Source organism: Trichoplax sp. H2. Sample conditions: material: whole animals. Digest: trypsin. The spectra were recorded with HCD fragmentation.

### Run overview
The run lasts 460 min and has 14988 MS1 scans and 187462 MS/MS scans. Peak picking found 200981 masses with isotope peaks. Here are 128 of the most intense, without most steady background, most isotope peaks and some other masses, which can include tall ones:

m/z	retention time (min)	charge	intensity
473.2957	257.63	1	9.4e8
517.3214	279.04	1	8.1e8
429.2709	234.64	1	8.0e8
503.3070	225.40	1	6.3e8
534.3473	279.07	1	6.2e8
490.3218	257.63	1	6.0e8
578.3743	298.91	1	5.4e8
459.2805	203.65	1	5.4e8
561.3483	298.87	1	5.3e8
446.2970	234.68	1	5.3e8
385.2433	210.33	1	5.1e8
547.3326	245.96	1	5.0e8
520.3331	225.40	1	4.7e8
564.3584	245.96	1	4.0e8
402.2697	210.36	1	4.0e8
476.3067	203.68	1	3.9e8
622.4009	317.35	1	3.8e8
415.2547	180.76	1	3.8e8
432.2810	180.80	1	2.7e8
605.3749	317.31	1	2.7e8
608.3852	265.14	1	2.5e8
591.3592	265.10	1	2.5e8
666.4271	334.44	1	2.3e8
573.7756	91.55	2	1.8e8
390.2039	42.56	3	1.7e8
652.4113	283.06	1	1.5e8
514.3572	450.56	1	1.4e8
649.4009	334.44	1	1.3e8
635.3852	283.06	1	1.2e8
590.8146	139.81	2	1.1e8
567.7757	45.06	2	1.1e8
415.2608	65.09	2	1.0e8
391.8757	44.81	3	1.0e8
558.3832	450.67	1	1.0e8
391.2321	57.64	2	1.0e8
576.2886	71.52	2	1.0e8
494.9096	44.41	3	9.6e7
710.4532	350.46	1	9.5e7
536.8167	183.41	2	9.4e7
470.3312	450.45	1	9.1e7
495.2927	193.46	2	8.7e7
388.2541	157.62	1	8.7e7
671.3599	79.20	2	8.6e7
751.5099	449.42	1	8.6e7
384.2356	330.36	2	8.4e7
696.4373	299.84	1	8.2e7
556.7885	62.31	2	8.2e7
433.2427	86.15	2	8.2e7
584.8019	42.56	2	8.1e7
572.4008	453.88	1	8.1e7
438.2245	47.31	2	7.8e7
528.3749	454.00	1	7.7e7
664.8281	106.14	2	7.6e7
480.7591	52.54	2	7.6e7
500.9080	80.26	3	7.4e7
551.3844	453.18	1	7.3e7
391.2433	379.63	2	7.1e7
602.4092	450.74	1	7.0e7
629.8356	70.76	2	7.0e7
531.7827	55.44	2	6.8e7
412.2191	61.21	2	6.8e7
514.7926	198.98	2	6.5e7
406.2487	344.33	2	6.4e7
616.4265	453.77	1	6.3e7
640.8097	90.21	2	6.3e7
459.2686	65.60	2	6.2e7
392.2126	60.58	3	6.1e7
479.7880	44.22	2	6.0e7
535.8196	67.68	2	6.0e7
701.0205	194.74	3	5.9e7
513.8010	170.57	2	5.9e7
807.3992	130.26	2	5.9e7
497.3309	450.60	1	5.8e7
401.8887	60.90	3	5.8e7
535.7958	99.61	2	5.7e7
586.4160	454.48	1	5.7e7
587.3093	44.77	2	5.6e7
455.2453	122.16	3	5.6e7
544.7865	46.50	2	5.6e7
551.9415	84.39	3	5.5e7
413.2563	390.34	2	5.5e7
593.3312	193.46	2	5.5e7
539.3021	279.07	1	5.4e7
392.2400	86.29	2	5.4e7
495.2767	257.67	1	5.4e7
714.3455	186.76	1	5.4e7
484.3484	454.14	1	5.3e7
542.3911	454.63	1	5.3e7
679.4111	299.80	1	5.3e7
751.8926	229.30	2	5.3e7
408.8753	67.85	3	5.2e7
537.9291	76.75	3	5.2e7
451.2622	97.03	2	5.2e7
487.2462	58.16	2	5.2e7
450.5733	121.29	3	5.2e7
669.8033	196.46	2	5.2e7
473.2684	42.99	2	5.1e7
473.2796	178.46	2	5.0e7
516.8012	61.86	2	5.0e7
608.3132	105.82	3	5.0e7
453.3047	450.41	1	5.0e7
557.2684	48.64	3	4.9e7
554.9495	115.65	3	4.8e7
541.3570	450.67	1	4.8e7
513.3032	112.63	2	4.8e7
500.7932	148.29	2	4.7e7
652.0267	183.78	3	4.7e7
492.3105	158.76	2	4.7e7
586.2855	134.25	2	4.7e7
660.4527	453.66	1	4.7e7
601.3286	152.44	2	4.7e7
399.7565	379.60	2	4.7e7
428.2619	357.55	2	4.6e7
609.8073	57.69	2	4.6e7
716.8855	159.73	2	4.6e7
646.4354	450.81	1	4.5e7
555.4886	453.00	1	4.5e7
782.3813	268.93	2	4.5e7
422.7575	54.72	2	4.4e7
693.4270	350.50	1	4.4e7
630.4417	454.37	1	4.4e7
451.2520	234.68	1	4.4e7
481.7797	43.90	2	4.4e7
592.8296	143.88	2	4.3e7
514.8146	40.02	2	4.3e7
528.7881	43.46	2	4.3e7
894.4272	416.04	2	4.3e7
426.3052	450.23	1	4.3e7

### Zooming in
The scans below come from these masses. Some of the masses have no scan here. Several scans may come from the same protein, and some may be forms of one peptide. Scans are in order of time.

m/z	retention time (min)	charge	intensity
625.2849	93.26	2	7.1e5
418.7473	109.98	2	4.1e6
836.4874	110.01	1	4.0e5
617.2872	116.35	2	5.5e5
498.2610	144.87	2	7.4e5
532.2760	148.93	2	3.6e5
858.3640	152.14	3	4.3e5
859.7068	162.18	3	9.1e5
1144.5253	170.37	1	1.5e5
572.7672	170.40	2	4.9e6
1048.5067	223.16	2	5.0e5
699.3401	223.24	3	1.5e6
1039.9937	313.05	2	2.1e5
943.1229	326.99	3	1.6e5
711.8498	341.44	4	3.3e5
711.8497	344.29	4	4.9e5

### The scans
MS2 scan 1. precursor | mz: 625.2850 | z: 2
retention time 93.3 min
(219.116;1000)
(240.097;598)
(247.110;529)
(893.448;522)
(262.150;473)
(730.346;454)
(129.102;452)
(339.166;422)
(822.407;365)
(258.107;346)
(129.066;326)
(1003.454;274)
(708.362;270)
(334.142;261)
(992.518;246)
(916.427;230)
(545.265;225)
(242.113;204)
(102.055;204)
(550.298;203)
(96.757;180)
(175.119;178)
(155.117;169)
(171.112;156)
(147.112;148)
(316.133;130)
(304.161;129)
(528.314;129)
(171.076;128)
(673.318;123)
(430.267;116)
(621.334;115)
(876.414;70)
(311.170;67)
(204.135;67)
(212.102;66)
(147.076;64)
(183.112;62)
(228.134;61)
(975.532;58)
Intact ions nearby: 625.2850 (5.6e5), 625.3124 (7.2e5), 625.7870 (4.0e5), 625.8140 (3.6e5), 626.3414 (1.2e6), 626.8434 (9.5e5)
Proposed sequence: M(ox)VSWGGAPADSR
Posterior probability: 0.99
Runners-up: none
Source protein: Uncharacterized protein (TRIADDRAFT_60571, B3S8K5, Trichoplax adhaerens)
Ion assignments: {"y1": 175.119, "y2": 262.150, "y5": 545.265, "y8": 730.346, "y9": 916.427, "y10": 1003.454, "b2": 247.110, "b3": 334.142, "b2-CH4SO": 183.112, "b3-H2O": 316.133, "a2": 219.116}
Probable co-eluting peptide: EQVANSAFVER, 2+, precursor 625.31. Ions: b2 258.107, y2 304.161, y4 550.298, y5 621.334, y6 708.362, y7 822.407, y8 893.448, y9 992.518

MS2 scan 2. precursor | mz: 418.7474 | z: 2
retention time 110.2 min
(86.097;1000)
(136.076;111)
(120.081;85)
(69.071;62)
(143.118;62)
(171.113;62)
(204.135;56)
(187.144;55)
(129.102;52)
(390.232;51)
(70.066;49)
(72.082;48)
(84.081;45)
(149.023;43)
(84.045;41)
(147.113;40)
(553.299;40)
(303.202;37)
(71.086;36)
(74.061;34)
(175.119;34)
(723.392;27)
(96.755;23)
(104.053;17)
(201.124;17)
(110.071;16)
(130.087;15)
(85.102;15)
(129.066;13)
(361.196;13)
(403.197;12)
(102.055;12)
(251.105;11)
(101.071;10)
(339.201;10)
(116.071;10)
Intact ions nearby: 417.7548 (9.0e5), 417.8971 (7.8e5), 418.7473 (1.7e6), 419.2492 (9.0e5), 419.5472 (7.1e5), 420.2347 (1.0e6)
Proposed sequence: IGIYSVGK
Posterior probability: 0.99
Runners-up: none
Source protein: Uncharacterized protein (TRIADDRAFT_60571, B3S8K5, Trichoplax adhaerens)
Ion assignments: {"y1": 147.113, "y2": 204.135, "y3": 303.202, "y4": 390.232, "y5": 553.299, "y7": 723.392, "b2": 171.113, "y1-H2O": 129.102, "y1-NH3": 130.087, "a2": 143.118, "int. YS": 251.105, "imm V": 72.082, "imm K-NH3": 84.081, "imm L/I": 86.097, "imm Y": 136.076}

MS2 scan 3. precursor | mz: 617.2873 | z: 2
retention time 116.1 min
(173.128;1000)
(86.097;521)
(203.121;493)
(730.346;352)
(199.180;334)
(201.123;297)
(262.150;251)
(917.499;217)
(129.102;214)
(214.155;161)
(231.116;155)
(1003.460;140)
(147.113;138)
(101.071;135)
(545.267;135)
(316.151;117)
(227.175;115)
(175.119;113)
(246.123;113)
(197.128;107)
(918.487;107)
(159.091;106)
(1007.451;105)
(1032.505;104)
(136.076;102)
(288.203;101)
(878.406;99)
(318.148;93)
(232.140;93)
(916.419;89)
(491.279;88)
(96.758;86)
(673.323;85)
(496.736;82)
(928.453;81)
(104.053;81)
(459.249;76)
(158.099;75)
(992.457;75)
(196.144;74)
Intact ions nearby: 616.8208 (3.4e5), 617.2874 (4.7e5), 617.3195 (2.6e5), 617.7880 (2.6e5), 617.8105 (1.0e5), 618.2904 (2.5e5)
Relative to scan 1, the neutral mass is about 16.00 Da lighter. The peaks in common include scan 1's y1, y2, y5, y8, y9 and y10. Moved by the same mass: that scan's b2 to 231.116, b3 to 318.148.
Proposed sequence: MVSWGGAPADSR
Posterior probability: 0.99
Runners-up: none
Source protein: Uncharacterized protein (TRIADDRAFT_60571, B3S8K5, Trichoplax adhaerens)
Ion assignments: {"y1": 175.119, "y2": 262.150, "y5": 545.267, "y7": 673.323, "y8": 730.346, "y9": 916.419, "y10": 1003.460, "b2": 231.116, "b3": 318.148, "a2": 203.121, "imm M": 104.053, "imm W": 159.091}

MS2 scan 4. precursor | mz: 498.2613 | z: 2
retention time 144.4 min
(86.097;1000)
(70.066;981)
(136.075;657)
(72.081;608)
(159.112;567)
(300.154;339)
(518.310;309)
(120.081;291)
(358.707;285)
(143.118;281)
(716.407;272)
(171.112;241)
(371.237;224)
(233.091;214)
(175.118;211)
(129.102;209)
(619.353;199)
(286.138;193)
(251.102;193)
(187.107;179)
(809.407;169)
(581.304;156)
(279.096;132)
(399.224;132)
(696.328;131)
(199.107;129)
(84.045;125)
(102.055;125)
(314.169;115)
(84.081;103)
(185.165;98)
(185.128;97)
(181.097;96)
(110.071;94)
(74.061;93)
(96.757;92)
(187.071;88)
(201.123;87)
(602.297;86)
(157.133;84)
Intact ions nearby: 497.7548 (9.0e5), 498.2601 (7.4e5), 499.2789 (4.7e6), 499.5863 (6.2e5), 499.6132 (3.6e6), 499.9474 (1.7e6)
Proposed sequence: SVLDTSFAR
Posterior probability: 0.99
Runners-up: none
Source protein: Uncharacterized protein (TRIADDRAFT_60571, B3S8K5, Trichoplax adhaerens)
Ion assignments: {"y1": 175.118, "y5": 581.304, "y6": 696.328, "y7": 809.407, "b2": 187.107, "a2": 159.112, "imm V": 72.081, "imm T": 74.061, "imm L/I": 86.097, "imm F": 120.081}
Probable co-eluting peptide: YDPTFPVR, 2+, precursor 497.75. Ions: b2 279.096, y3 371.237, y4 518.310, y5 619.353, y6 716.407

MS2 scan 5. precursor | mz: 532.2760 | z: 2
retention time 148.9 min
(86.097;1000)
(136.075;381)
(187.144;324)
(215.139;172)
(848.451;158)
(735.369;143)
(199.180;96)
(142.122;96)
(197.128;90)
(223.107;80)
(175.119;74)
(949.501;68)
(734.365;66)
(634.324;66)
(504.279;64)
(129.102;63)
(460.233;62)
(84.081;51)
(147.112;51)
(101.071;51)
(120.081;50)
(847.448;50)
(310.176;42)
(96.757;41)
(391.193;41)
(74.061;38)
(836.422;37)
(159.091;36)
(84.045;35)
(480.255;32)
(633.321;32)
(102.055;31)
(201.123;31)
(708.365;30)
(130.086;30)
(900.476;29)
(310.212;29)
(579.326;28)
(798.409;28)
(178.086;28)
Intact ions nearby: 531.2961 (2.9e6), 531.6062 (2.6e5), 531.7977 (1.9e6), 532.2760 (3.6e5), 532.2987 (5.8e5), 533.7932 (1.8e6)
Proposed sequence: YSYNLIYK
Posterior probability: 0.55
Runners-up: another sequence or form (0.45)
Source protein: Uncharacterized protein (TRIADDRAFT_60571, B3S8K5, Trichoplax adhaerens), if the peptide is right
Ion assignments: {"y1": 147.112, "y2": 310.176, "y7": 900.476, "y1-H2O": 129.102, "y1-NH3": 130.086, "a2": 223.107, "imm K-NH3": 84.081, "imm L/I": 86.097, "imm Y": 136.075}
Probable co-eluting peptide: ITLTELSER, 2+, precursor 531.30. Ions: y1 175.119, b2 215.139, y3 391.193, y4 504.279, y5 633.321, y6 734.365, y7 847.448

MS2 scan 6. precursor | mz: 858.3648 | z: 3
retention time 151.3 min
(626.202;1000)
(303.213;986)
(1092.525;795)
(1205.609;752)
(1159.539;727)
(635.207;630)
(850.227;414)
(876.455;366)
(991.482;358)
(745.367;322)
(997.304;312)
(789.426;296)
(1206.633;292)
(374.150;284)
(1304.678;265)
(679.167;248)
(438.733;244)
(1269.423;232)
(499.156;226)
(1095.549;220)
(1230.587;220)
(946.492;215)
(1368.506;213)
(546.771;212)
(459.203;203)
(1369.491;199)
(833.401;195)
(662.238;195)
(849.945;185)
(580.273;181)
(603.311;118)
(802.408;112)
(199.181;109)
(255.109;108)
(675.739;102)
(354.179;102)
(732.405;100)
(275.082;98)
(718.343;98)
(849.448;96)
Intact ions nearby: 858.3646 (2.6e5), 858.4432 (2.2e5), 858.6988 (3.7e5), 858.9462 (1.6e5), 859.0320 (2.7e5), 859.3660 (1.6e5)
Proposed sequence: M(ox)C(cam)NC(cam)D(-h2o)GNFGNTVLTDSGSLNDKR
Posterior probability: 0.85
Runners-up: another sequence or form (0.15)
Source protein: Uncharacterized protein (TRIADDRAFT_60571, B3S8K5, Trichoplax adhaerens)
Ion assignments: {"y2": 303.213, "y6": 732.405, "y7": 789.426, "y8": 876.455, "y8++": 438.733, "y9": 991.482, "y10": 1092.525, "y10++": 546.771, "y11": 1205.609, "y11++": 603.311, "y12": 1304.678, "b5": 679.167, "b7": 850.227, "b8": 997.304, "b11": 1269.423, "int. C(cam)N": 275.082}

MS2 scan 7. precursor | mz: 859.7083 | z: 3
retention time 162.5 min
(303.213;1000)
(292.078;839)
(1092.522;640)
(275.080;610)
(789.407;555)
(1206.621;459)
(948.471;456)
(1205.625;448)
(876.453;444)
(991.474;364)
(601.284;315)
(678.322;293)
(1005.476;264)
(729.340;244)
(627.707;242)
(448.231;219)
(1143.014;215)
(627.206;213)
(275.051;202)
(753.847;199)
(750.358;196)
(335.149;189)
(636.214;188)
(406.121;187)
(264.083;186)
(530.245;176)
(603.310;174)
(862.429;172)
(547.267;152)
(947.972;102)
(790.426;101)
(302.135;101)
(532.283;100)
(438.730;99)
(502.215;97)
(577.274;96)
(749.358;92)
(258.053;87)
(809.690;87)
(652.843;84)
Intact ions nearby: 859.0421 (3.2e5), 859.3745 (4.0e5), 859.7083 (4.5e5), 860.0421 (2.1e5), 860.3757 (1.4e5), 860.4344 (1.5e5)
Proposed sequence: MC(cam)NC(cam)DGNFGNTVLTDSGSLNDKR as its M+2 isotope
Posterior probability: 0.99
Runners-up: none
Source protein: Uncharacterized protein (TRIADDRAFT_60571, B3S8K5, Trichoplax adhaerens)
Ion assignments: {"y2": 303.213, "y4": 532.283, "y8": 876.453, "y8++": 438.730, "y9": 991.474, "y10": 1092.522, "y11": 1205.625, "y11++": 603.310, "y12++": 652.843, "y16++": 862.429, "y18++": 947.972, "y19++": 1005.476, "b2": 292.078, "b3": 406.121, "a2": 264.083, "int. C(cam)N": 275.080, "y18++ isotope": 948.471, "y11 isotope": 1206.621}

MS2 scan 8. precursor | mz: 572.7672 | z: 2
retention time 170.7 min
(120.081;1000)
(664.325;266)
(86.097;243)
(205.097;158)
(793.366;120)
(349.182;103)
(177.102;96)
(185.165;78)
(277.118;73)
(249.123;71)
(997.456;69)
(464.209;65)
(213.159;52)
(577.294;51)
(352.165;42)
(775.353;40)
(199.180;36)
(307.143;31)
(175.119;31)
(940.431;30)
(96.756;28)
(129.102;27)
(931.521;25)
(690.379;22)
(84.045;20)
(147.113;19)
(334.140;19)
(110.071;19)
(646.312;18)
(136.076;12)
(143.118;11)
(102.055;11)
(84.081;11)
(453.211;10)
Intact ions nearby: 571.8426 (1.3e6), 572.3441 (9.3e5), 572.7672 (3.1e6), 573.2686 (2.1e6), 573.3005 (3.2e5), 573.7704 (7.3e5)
Proposed sequence: FGFESLN(deam)SSR
Posterior probability: 0.99
Runners-up: none
Source protein: Uncharacterized protein (TRIADDRAFT_60571, B3S8K5, Trichoplax adhaerens)
Ion assignments: {"y1": 175.119, "y3": 349.182, "y4": 464.209, "y5": 577.294, "y6": 664.325, "y7": 793.366, "y8": 940.431, "y9": 997.456, "b2": 205.097, "b3": 352.165, "y6-H2O": 646.312, "y7-H2O": 775.353, "a2": 177.102, "int. FE-CO": 249.123, "int. FE": 277.118, "int. GFE": 334.140, "imm E-H2O": 84.045, "imm L/I": 86.097, "imm E": 102.055, "imm F": 120.081}

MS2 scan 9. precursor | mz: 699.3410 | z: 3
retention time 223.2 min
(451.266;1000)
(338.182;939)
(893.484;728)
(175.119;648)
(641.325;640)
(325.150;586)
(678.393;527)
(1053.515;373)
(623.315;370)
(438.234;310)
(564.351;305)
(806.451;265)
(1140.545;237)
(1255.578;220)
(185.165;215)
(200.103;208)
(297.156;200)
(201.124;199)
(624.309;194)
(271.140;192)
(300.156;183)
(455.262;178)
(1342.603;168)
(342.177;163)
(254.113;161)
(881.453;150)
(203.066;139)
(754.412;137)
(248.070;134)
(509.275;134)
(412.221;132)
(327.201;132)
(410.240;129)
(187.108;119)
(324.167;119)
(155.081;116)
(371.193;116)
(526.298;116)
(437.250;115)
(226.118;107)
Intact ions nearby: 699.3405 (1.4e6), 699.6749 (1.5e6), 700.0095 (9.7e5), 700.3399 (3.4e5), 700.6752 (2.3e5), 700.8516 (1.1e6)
Proposed sequence: QAAALADISESC(cam)SQNIVYR
Posterior probability: 0.98
Runners-up: none
Source protein: Uncharacterized protein (TRIADDRAFT_60571, B3S8K5, Trichoplax adhaerens)
Ion assignments: {"y1": 175.119, "y2": 338.182, "y3": 437.250, "y10": 1255.578, "y11": 1342.603, "b2": 200.103, "b3": 271.140, "b4": 342.177, "b5": 455.262, "b6": 526.298, "b7": 641.325, "b8": 754.412, "b3-NH3": 254.113, "b4-H2O": 324.167, "b4-NH3": 325.150, "b5-NH3": 438.234, "b6-NH3": 509.275, "b7-H2O": 623.315, "int. IS": 201.124, "int. SC(cam)": 248.070, "int. LAD": 300.156, "int. NIV": 327.201, "int. ALAD": 371.193}

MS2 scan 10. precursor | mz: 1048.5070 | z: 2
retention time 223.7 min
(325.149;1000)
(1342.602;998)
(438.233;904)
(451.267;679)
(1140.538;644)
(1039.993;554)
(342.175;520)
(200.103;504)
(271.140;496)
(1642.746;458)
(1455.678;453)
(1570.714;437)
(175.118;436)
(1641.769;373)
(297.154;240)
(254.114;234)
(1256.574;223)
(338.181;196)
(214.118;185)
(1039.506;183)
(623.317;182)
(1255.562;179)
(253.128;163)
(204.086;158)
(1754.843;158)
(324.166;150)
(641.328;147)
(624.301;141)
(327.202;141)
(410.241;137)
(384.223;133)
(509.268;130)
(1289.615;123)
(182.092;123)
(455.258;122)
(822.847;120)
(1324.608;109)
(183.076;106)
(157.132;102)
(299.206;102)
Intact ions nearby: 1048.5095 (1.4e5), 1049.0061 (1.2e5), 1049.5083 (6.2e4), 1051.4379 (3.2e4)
Same neutral mass as scan 9, at another charge and at about the same time. Shared peaks include scan 9's b3, b4, b5, b7, y1, y2, y10 and y11.
Proposed sequence: QAAALADISESC(cam)SQNIVYR
Posterior probability: 0.98
Runners-up: none
Source protein: Uncharacterized protein (TRIADDRAFT_60571, B3S8K5, Trichoplax adhaerens)
Ion assignments: {"y1": 175.118, "y2": 338.181, "y8": 1039.506, "y10": 1255.562, "y11": 1342.602, "y12": 1455.678, "y13": 1570.714, "y14": 1641.769, "y15": 1754.843, "b2": 200.103, "b3": 271.140, "b4": 342.175, "b5": 455.258, "b7": 641.328, "y11-H2O": 1324.608, "b2-H2O": 182.092, "b2-NH3": 183.076, "b3-H2O": 253.128, "b3-NH3": 254.114, "b4-H2O": 324.166, "b4-NH3": 325.149, "b5-NH3": 438.233, "b6-NH3": 509.268, "b7-H2O": 623.317, "b7-NH3": 624.301, "b16-NH3": 1642.746, "prec-NH3++": 1039.993, "int. AAA": 214.118, "int. NIV": 327.202, "y10 isotope": 1256.574}

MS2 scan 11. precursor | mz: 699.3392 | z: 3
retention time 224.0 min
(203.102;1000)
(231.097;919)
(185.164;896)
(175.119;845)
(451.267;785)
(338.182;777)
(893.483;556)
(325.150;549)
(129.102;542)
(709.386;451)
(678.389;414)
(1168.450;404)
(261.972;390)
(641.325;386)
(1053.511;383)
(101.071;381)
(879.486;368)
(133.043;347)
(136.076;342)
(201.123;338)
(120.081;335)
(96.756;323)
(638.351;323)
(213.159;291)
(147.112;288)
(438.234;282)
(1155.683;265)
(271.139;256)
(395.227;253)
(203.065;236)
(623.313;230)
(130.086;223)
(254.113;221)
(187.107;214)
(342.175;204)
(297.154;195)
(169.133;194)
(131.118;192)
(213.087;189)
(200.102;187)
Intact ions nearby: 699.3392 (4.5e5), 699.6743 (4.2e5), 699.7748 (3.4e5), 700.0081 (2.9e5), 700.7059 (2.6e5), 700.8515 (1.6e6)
The same neutral mass as scan 10, at another charge and at about the same time. Recurring here: that scan's b2, b3, b4, b7, y1 and y2.
Proposed sequence: QAAALADISESC(cam)SQNIVYR
Posterior probability: 0.90
Runners-up: none
Source protein: Uncharacterized protein (TRIADDRAFT_60571, B3S8K5, Trichoplax adhaerens)
Ion assignments: {"y1": 175.119, "y2": 338.182, "b2": 200.102, "b3": 271.139, "b4": 342.175, "b7": 641.325, "b3-NH3": 254.113, "b4-NH3": 325.150, "b5-NH3": 438.234, "b7-H2O": 623.313, "a1": 101.071, "imm C(cam)": 133.043, "imm Y": 136.076}

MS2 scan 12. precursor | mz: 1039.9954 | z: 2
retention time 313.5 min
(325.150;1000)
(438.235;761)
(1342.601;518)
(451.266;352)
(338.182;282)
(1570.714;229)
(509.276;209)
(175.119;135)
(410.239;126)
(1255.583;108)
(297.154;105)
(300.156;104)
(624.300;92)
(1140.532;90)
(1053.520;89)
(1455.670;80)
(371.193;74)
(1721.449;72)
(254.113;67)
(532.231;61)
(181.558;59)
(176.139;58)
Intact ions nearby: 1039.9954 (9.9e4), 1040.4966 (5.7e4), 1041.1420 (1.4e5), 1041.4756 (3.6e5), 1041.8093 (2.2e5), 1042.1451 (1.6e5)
Against scan 11, the neutral mass is about 17.02 Da lighter. Shared peaks include that scan's y1 and y2. Shifted by that mass: that scan's b3 to 254.113, b4 to 325.150, b7 to 624.300.
Proposed sequence: (pyro)-QAAALADISESC(cam)SQNIVYR
Posterior probability: 0.99
Runners-up: none
Source protein: Uncharacterized protein (TRIADDRAFT_60571, B3S8K5, Trichoplax adhaerens)
Ion assignments: {"y1": 175.119, "y2": 338.182, "y10": 1255.583, "y11": 1342.601, "y13": 1570.714, "b3": 254.113, "b4": 325.150, "b5": 438.235, "b6": 509.276, "b7": 624.300, "a4": 297.154, "a5": 410.239, "int. LAD": 300.156, "int. ALAD": 371.193}

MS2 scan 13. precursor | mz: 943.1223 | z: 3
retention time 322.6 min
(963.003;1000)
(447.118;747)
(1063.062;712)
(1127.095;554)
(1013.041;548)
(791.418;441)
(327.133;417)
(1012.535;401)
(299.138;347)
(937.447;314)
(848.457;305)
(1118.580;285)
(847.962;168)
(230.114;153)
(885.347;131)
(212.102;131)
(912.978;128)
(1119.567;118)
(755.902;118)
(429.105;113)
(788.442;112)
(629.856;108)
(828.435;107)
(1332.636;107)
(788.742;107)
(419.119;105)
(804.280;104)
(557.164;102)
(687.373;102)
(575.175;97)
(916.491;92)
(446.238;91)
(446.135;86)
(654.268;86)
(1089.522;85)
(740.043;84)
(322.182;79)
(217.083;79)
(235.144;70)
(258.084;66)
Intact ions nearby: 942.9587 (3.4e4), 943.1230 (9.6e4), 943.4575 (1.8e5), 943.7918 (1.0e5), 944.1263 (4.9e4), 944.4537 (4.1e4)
Proposed sequence: C(pyrocam)SDTQQTVTEIAHDRETLTVLPSSR
Posterior probability: 0.35
Runners-up: another sequence or form (0.65)
Source protein: Uncharacterized protein (TRIADDRAFT_60571, B3S8K5, Trichoplax adhaerens), if the peptide is right
Ion assignments: {"y4": 446.238, "y11++": 629.856, "y12++": 687.373, "y13++": 755.902, "y14++": 791.418, "y15++": 847.962, "y17++": 963.003, "y18++": 1012.535, "y19++": 1063.062, "y20++": 1127.095, "b4": 447.118, "b5": 575.175, "b7": 804.280, "y20-NH3++": 1118.580, "b4-H2O": 429.105, "b5-H2O": 557.164, "b8-H2O": 885.347, "a4": 419.119, "prec-NH3+++": 937.447, "int. TQ-H2O": 212.102, "int. DT": 217.083, "int. TQ": 230.114, "y15++ isotope": 848.457, "y18++ isotope": 1013.041}

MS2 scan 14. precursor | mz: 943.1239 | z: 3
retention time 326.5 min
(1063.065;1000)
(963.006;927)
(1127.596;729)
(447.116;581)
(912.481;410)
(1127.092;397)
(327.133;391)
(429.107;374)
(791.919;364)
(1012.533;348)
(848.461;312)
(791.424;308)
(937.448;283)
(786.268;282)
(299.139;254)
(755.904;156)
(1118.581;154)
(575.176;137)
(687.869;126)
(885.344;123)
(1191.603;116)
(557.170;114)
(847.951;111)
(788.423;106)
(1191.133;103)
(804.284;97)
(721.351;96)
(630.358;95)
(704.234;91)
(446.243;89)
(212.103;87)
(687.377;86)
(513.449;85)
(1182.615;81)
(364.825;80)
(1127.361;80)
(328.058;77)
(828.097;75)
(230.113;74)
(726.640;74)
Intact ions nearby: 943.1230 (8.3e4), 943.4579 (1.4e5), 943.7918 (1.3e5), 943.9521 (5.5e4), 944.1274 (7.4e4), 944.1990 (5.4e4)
Proposed sequence: C(pyrocam)SDTQQTVTEIAHDRETLTVLPSSR
Posterior probability: 0.40
Runners-up: another sequence or form (0.60)
Source protein: Uncharacterized protein (TRIADDRAFT_60571, B3S8K5, Trichoplax adhaerens), if the peptide is right
Ion assignments: {"y4": 446.243, "y12++": 687.377, "y13++": 755.904, "y14++": 791.424, "y15++": 847.951, "y16++": 912.481, "y17++": 963.006, "y18++": 1012.533, "y19++": 1063.065, "y20++": 1127.092, "y21++": 1191.133, "y22+++": 828.097, "b4": 447.116, "b5": 575.176, "b7": 804.284, "y20-NH3++": 1118.581, "y21-NH3++": 1182.615, "b3-H2O": 328.058, "b4-H2O": 429.107, "b5-H2O": 557.170, "b7-H2O": 786.268, "b8-H2O": 885.344, "prec-NH3+++": 937.448, "int. TQ-H2O": 212.103, "int. TQ": 230.113, "y14++ isotope": 791.919, "y20++ isotope": 1127.596}

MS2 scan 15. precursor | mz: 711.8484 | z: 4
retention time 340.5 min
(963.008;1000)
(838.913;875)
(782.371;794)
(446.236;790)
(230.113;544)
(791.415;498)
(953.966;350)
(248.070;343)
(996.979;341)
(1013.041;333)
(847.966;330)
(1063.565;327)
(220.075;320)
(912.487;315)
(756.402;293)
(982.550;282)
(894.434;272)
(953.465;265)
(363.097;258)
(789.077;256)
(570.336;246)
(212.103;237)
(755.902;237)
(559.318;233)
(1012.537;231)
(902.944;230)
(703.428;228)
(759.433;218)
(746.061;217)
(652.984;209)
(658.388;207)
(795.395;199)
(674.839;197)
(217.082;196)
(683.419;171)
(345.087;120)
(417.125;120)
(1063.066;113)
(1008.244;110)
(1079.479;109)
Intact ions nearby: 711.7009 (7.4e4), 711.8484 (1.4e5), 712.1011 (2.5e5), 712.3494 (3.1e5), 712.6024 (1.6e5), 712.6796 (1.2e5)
Proposed sequence: C(cam)SDTQQTVTEIAHDRETLTVLPSSR
Posterior probability: 0.99
Runners-up: none
Source protein: Uncharacterized protein (TRIADDRAFT_60571, B3S8K5, Trichoplax adhaerens)
Ion assignments: {"y4": 446.236, "y5": 559.318, "y6": 658.388, "y7": 759.433, "y13++": 755.902, "y14++": 791.415, "y15++": 847.966, "y16++": 912.487, "y17++": 963.008, "y18++": 1012.537, "y19++": 1063.066, "b2": 248.070, "b3": 363.097, "b3-H2O": 345.087, "a2": 220.075, "int. TQ-H2O": 212.103, "int. DT": 217.082, "int. TQ": 230.113, "y13++ isotope": 756.402, "y18++ isotope": 1013.041}

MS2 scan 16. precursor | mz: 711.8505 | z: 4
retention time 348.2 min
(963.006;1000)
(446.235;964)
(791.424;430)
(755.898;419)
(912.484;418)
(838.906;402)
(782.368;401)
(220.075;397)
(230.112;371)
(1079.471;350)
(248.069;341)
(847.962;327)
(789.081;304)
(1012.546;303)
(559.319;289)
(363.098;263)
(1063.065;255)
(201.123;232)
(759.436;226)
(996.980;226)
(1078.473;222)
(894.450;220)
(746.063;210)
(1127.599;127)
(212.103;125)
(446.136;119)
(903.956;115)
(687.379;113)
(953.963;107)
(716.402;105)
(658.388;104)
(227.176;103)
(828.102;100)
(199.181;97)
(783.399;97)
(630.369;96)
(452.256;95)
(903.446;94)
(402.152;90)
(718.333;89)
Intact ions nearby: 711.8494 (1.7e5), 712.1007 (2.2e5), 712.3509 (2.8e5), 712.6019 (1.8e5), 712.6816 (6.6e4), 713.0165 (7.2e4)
The same precursor as scan 15, but 8 min later. The peaks in common include that scan's y7, y13++, y14++, y15++, y16++, y17++, y18++ and y19++.
Proposed sequence: C(cam)SDTQQTVTEIAHDRETLTVLPSSR
Posterior probability: 0.99
Runners-up: none
Source protein: Uncharacterized protein (TRIADDRAFT_60571, B3S8K5, Trichoplax adhaerens)
Ion assignments: {"y4": 446.235, "y5": 559.319, "y6": 658.388, "y7": 759.436, "y12++": 687.379, "y13++": 755.898, "y14++": 791.424, "y15++": 847.962, "y16++": 912.484, "y17++": 963.006, "y18++": 1012.546, "y19++": 1063.065, "y22+++": 828.102, "b2": 248.069, "b3": 363.098, "b4-H2O": 446.136, "a2": 220.075, "int. TV": 201.123, "int. TQ-H2O": 212.103, "int. TQ": 230.112}

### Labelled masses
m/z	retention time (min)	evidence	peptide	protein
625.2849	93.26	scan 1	M(ox)VSWGGAPADSR	Uncharacterized protein (B3S8K5)
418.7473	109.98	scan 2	IGIYSVGK	Uncharacterized protein (B3S8K5)
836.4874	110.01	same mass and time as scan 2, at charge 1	IGIYSVGK	Uncharacterized protein (B3S8K5)
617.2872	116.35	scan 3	MVSWGGAPADSR	Uncharacterized protein (B3S8K5)
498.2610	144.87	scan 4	SVLDTSFAR	Uncharacterized protein (B3S8K5)
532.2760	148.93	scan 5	YSYNLIYK (uncertain)	Uncharacterized protein (B3S8K5), if the peptide is right
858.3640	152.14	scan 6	M(ox)C(cam)NC(cam)D(-h2o)GNFGNTVLTDSGSLNDKR	Uncharacterized protein (B3S8K5)
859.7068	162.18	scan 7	MC(cam)NC(cam)DGNFGNTVLTDSGSLNDKR as its M+2 isotope	Uncharacterized protein (B3S8K5)
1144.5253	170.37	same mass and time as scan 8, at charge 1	FGFESLN(deam)SSR	Uncharacterized protein (B3S8K5)
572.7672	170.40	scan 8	FGFESLN(deam)SSR	Uncharacterized protein (B3S8K5)
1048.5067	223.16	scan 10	QAAALADISESC(cam)SQNIVYR	Uncharacterized protein (B3S8K5)
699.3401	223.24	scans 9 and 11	QAAALADISESC(cam)SQNIVYR	Uncharacterized protein (B3S8K5)
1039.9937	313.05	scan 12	(pyro)-QAAALADISESC(cam)SQNIVYR	Uncharacterized protein (B3S8K5)
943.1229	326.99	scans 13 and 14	C(pyrocam)SDTQQTVTEIAHDRETLTVLPSSR (only a guess)	Uncharacterized protein (B3S8K5), if the peptide is right
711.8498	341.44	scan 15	C(cam)SDTQQTVTEIAHDRETLTVLPSSR	Uncharacterized protein (B3S8K5)
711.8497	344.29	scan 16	C(cam)SDTQQTVTEIAHDRETLTVLPSSR	Uncharacterized protein (B3S8K5)

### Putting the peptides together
- Scans 1, 2, 3, 4, 6, 7, 8, 9, 10, 11, 12, 15 and 16: 7 peptides of Uncharacterized protein (TRIADDRAFT_60571, B3S8K5, Trichoplax adhaerens). These scans cover residues 290-298, 388-412, 441-459, 484-495, 511-533 and 542-559 of its 1055 residues. Scans 5, 13 and 14 may belong here too.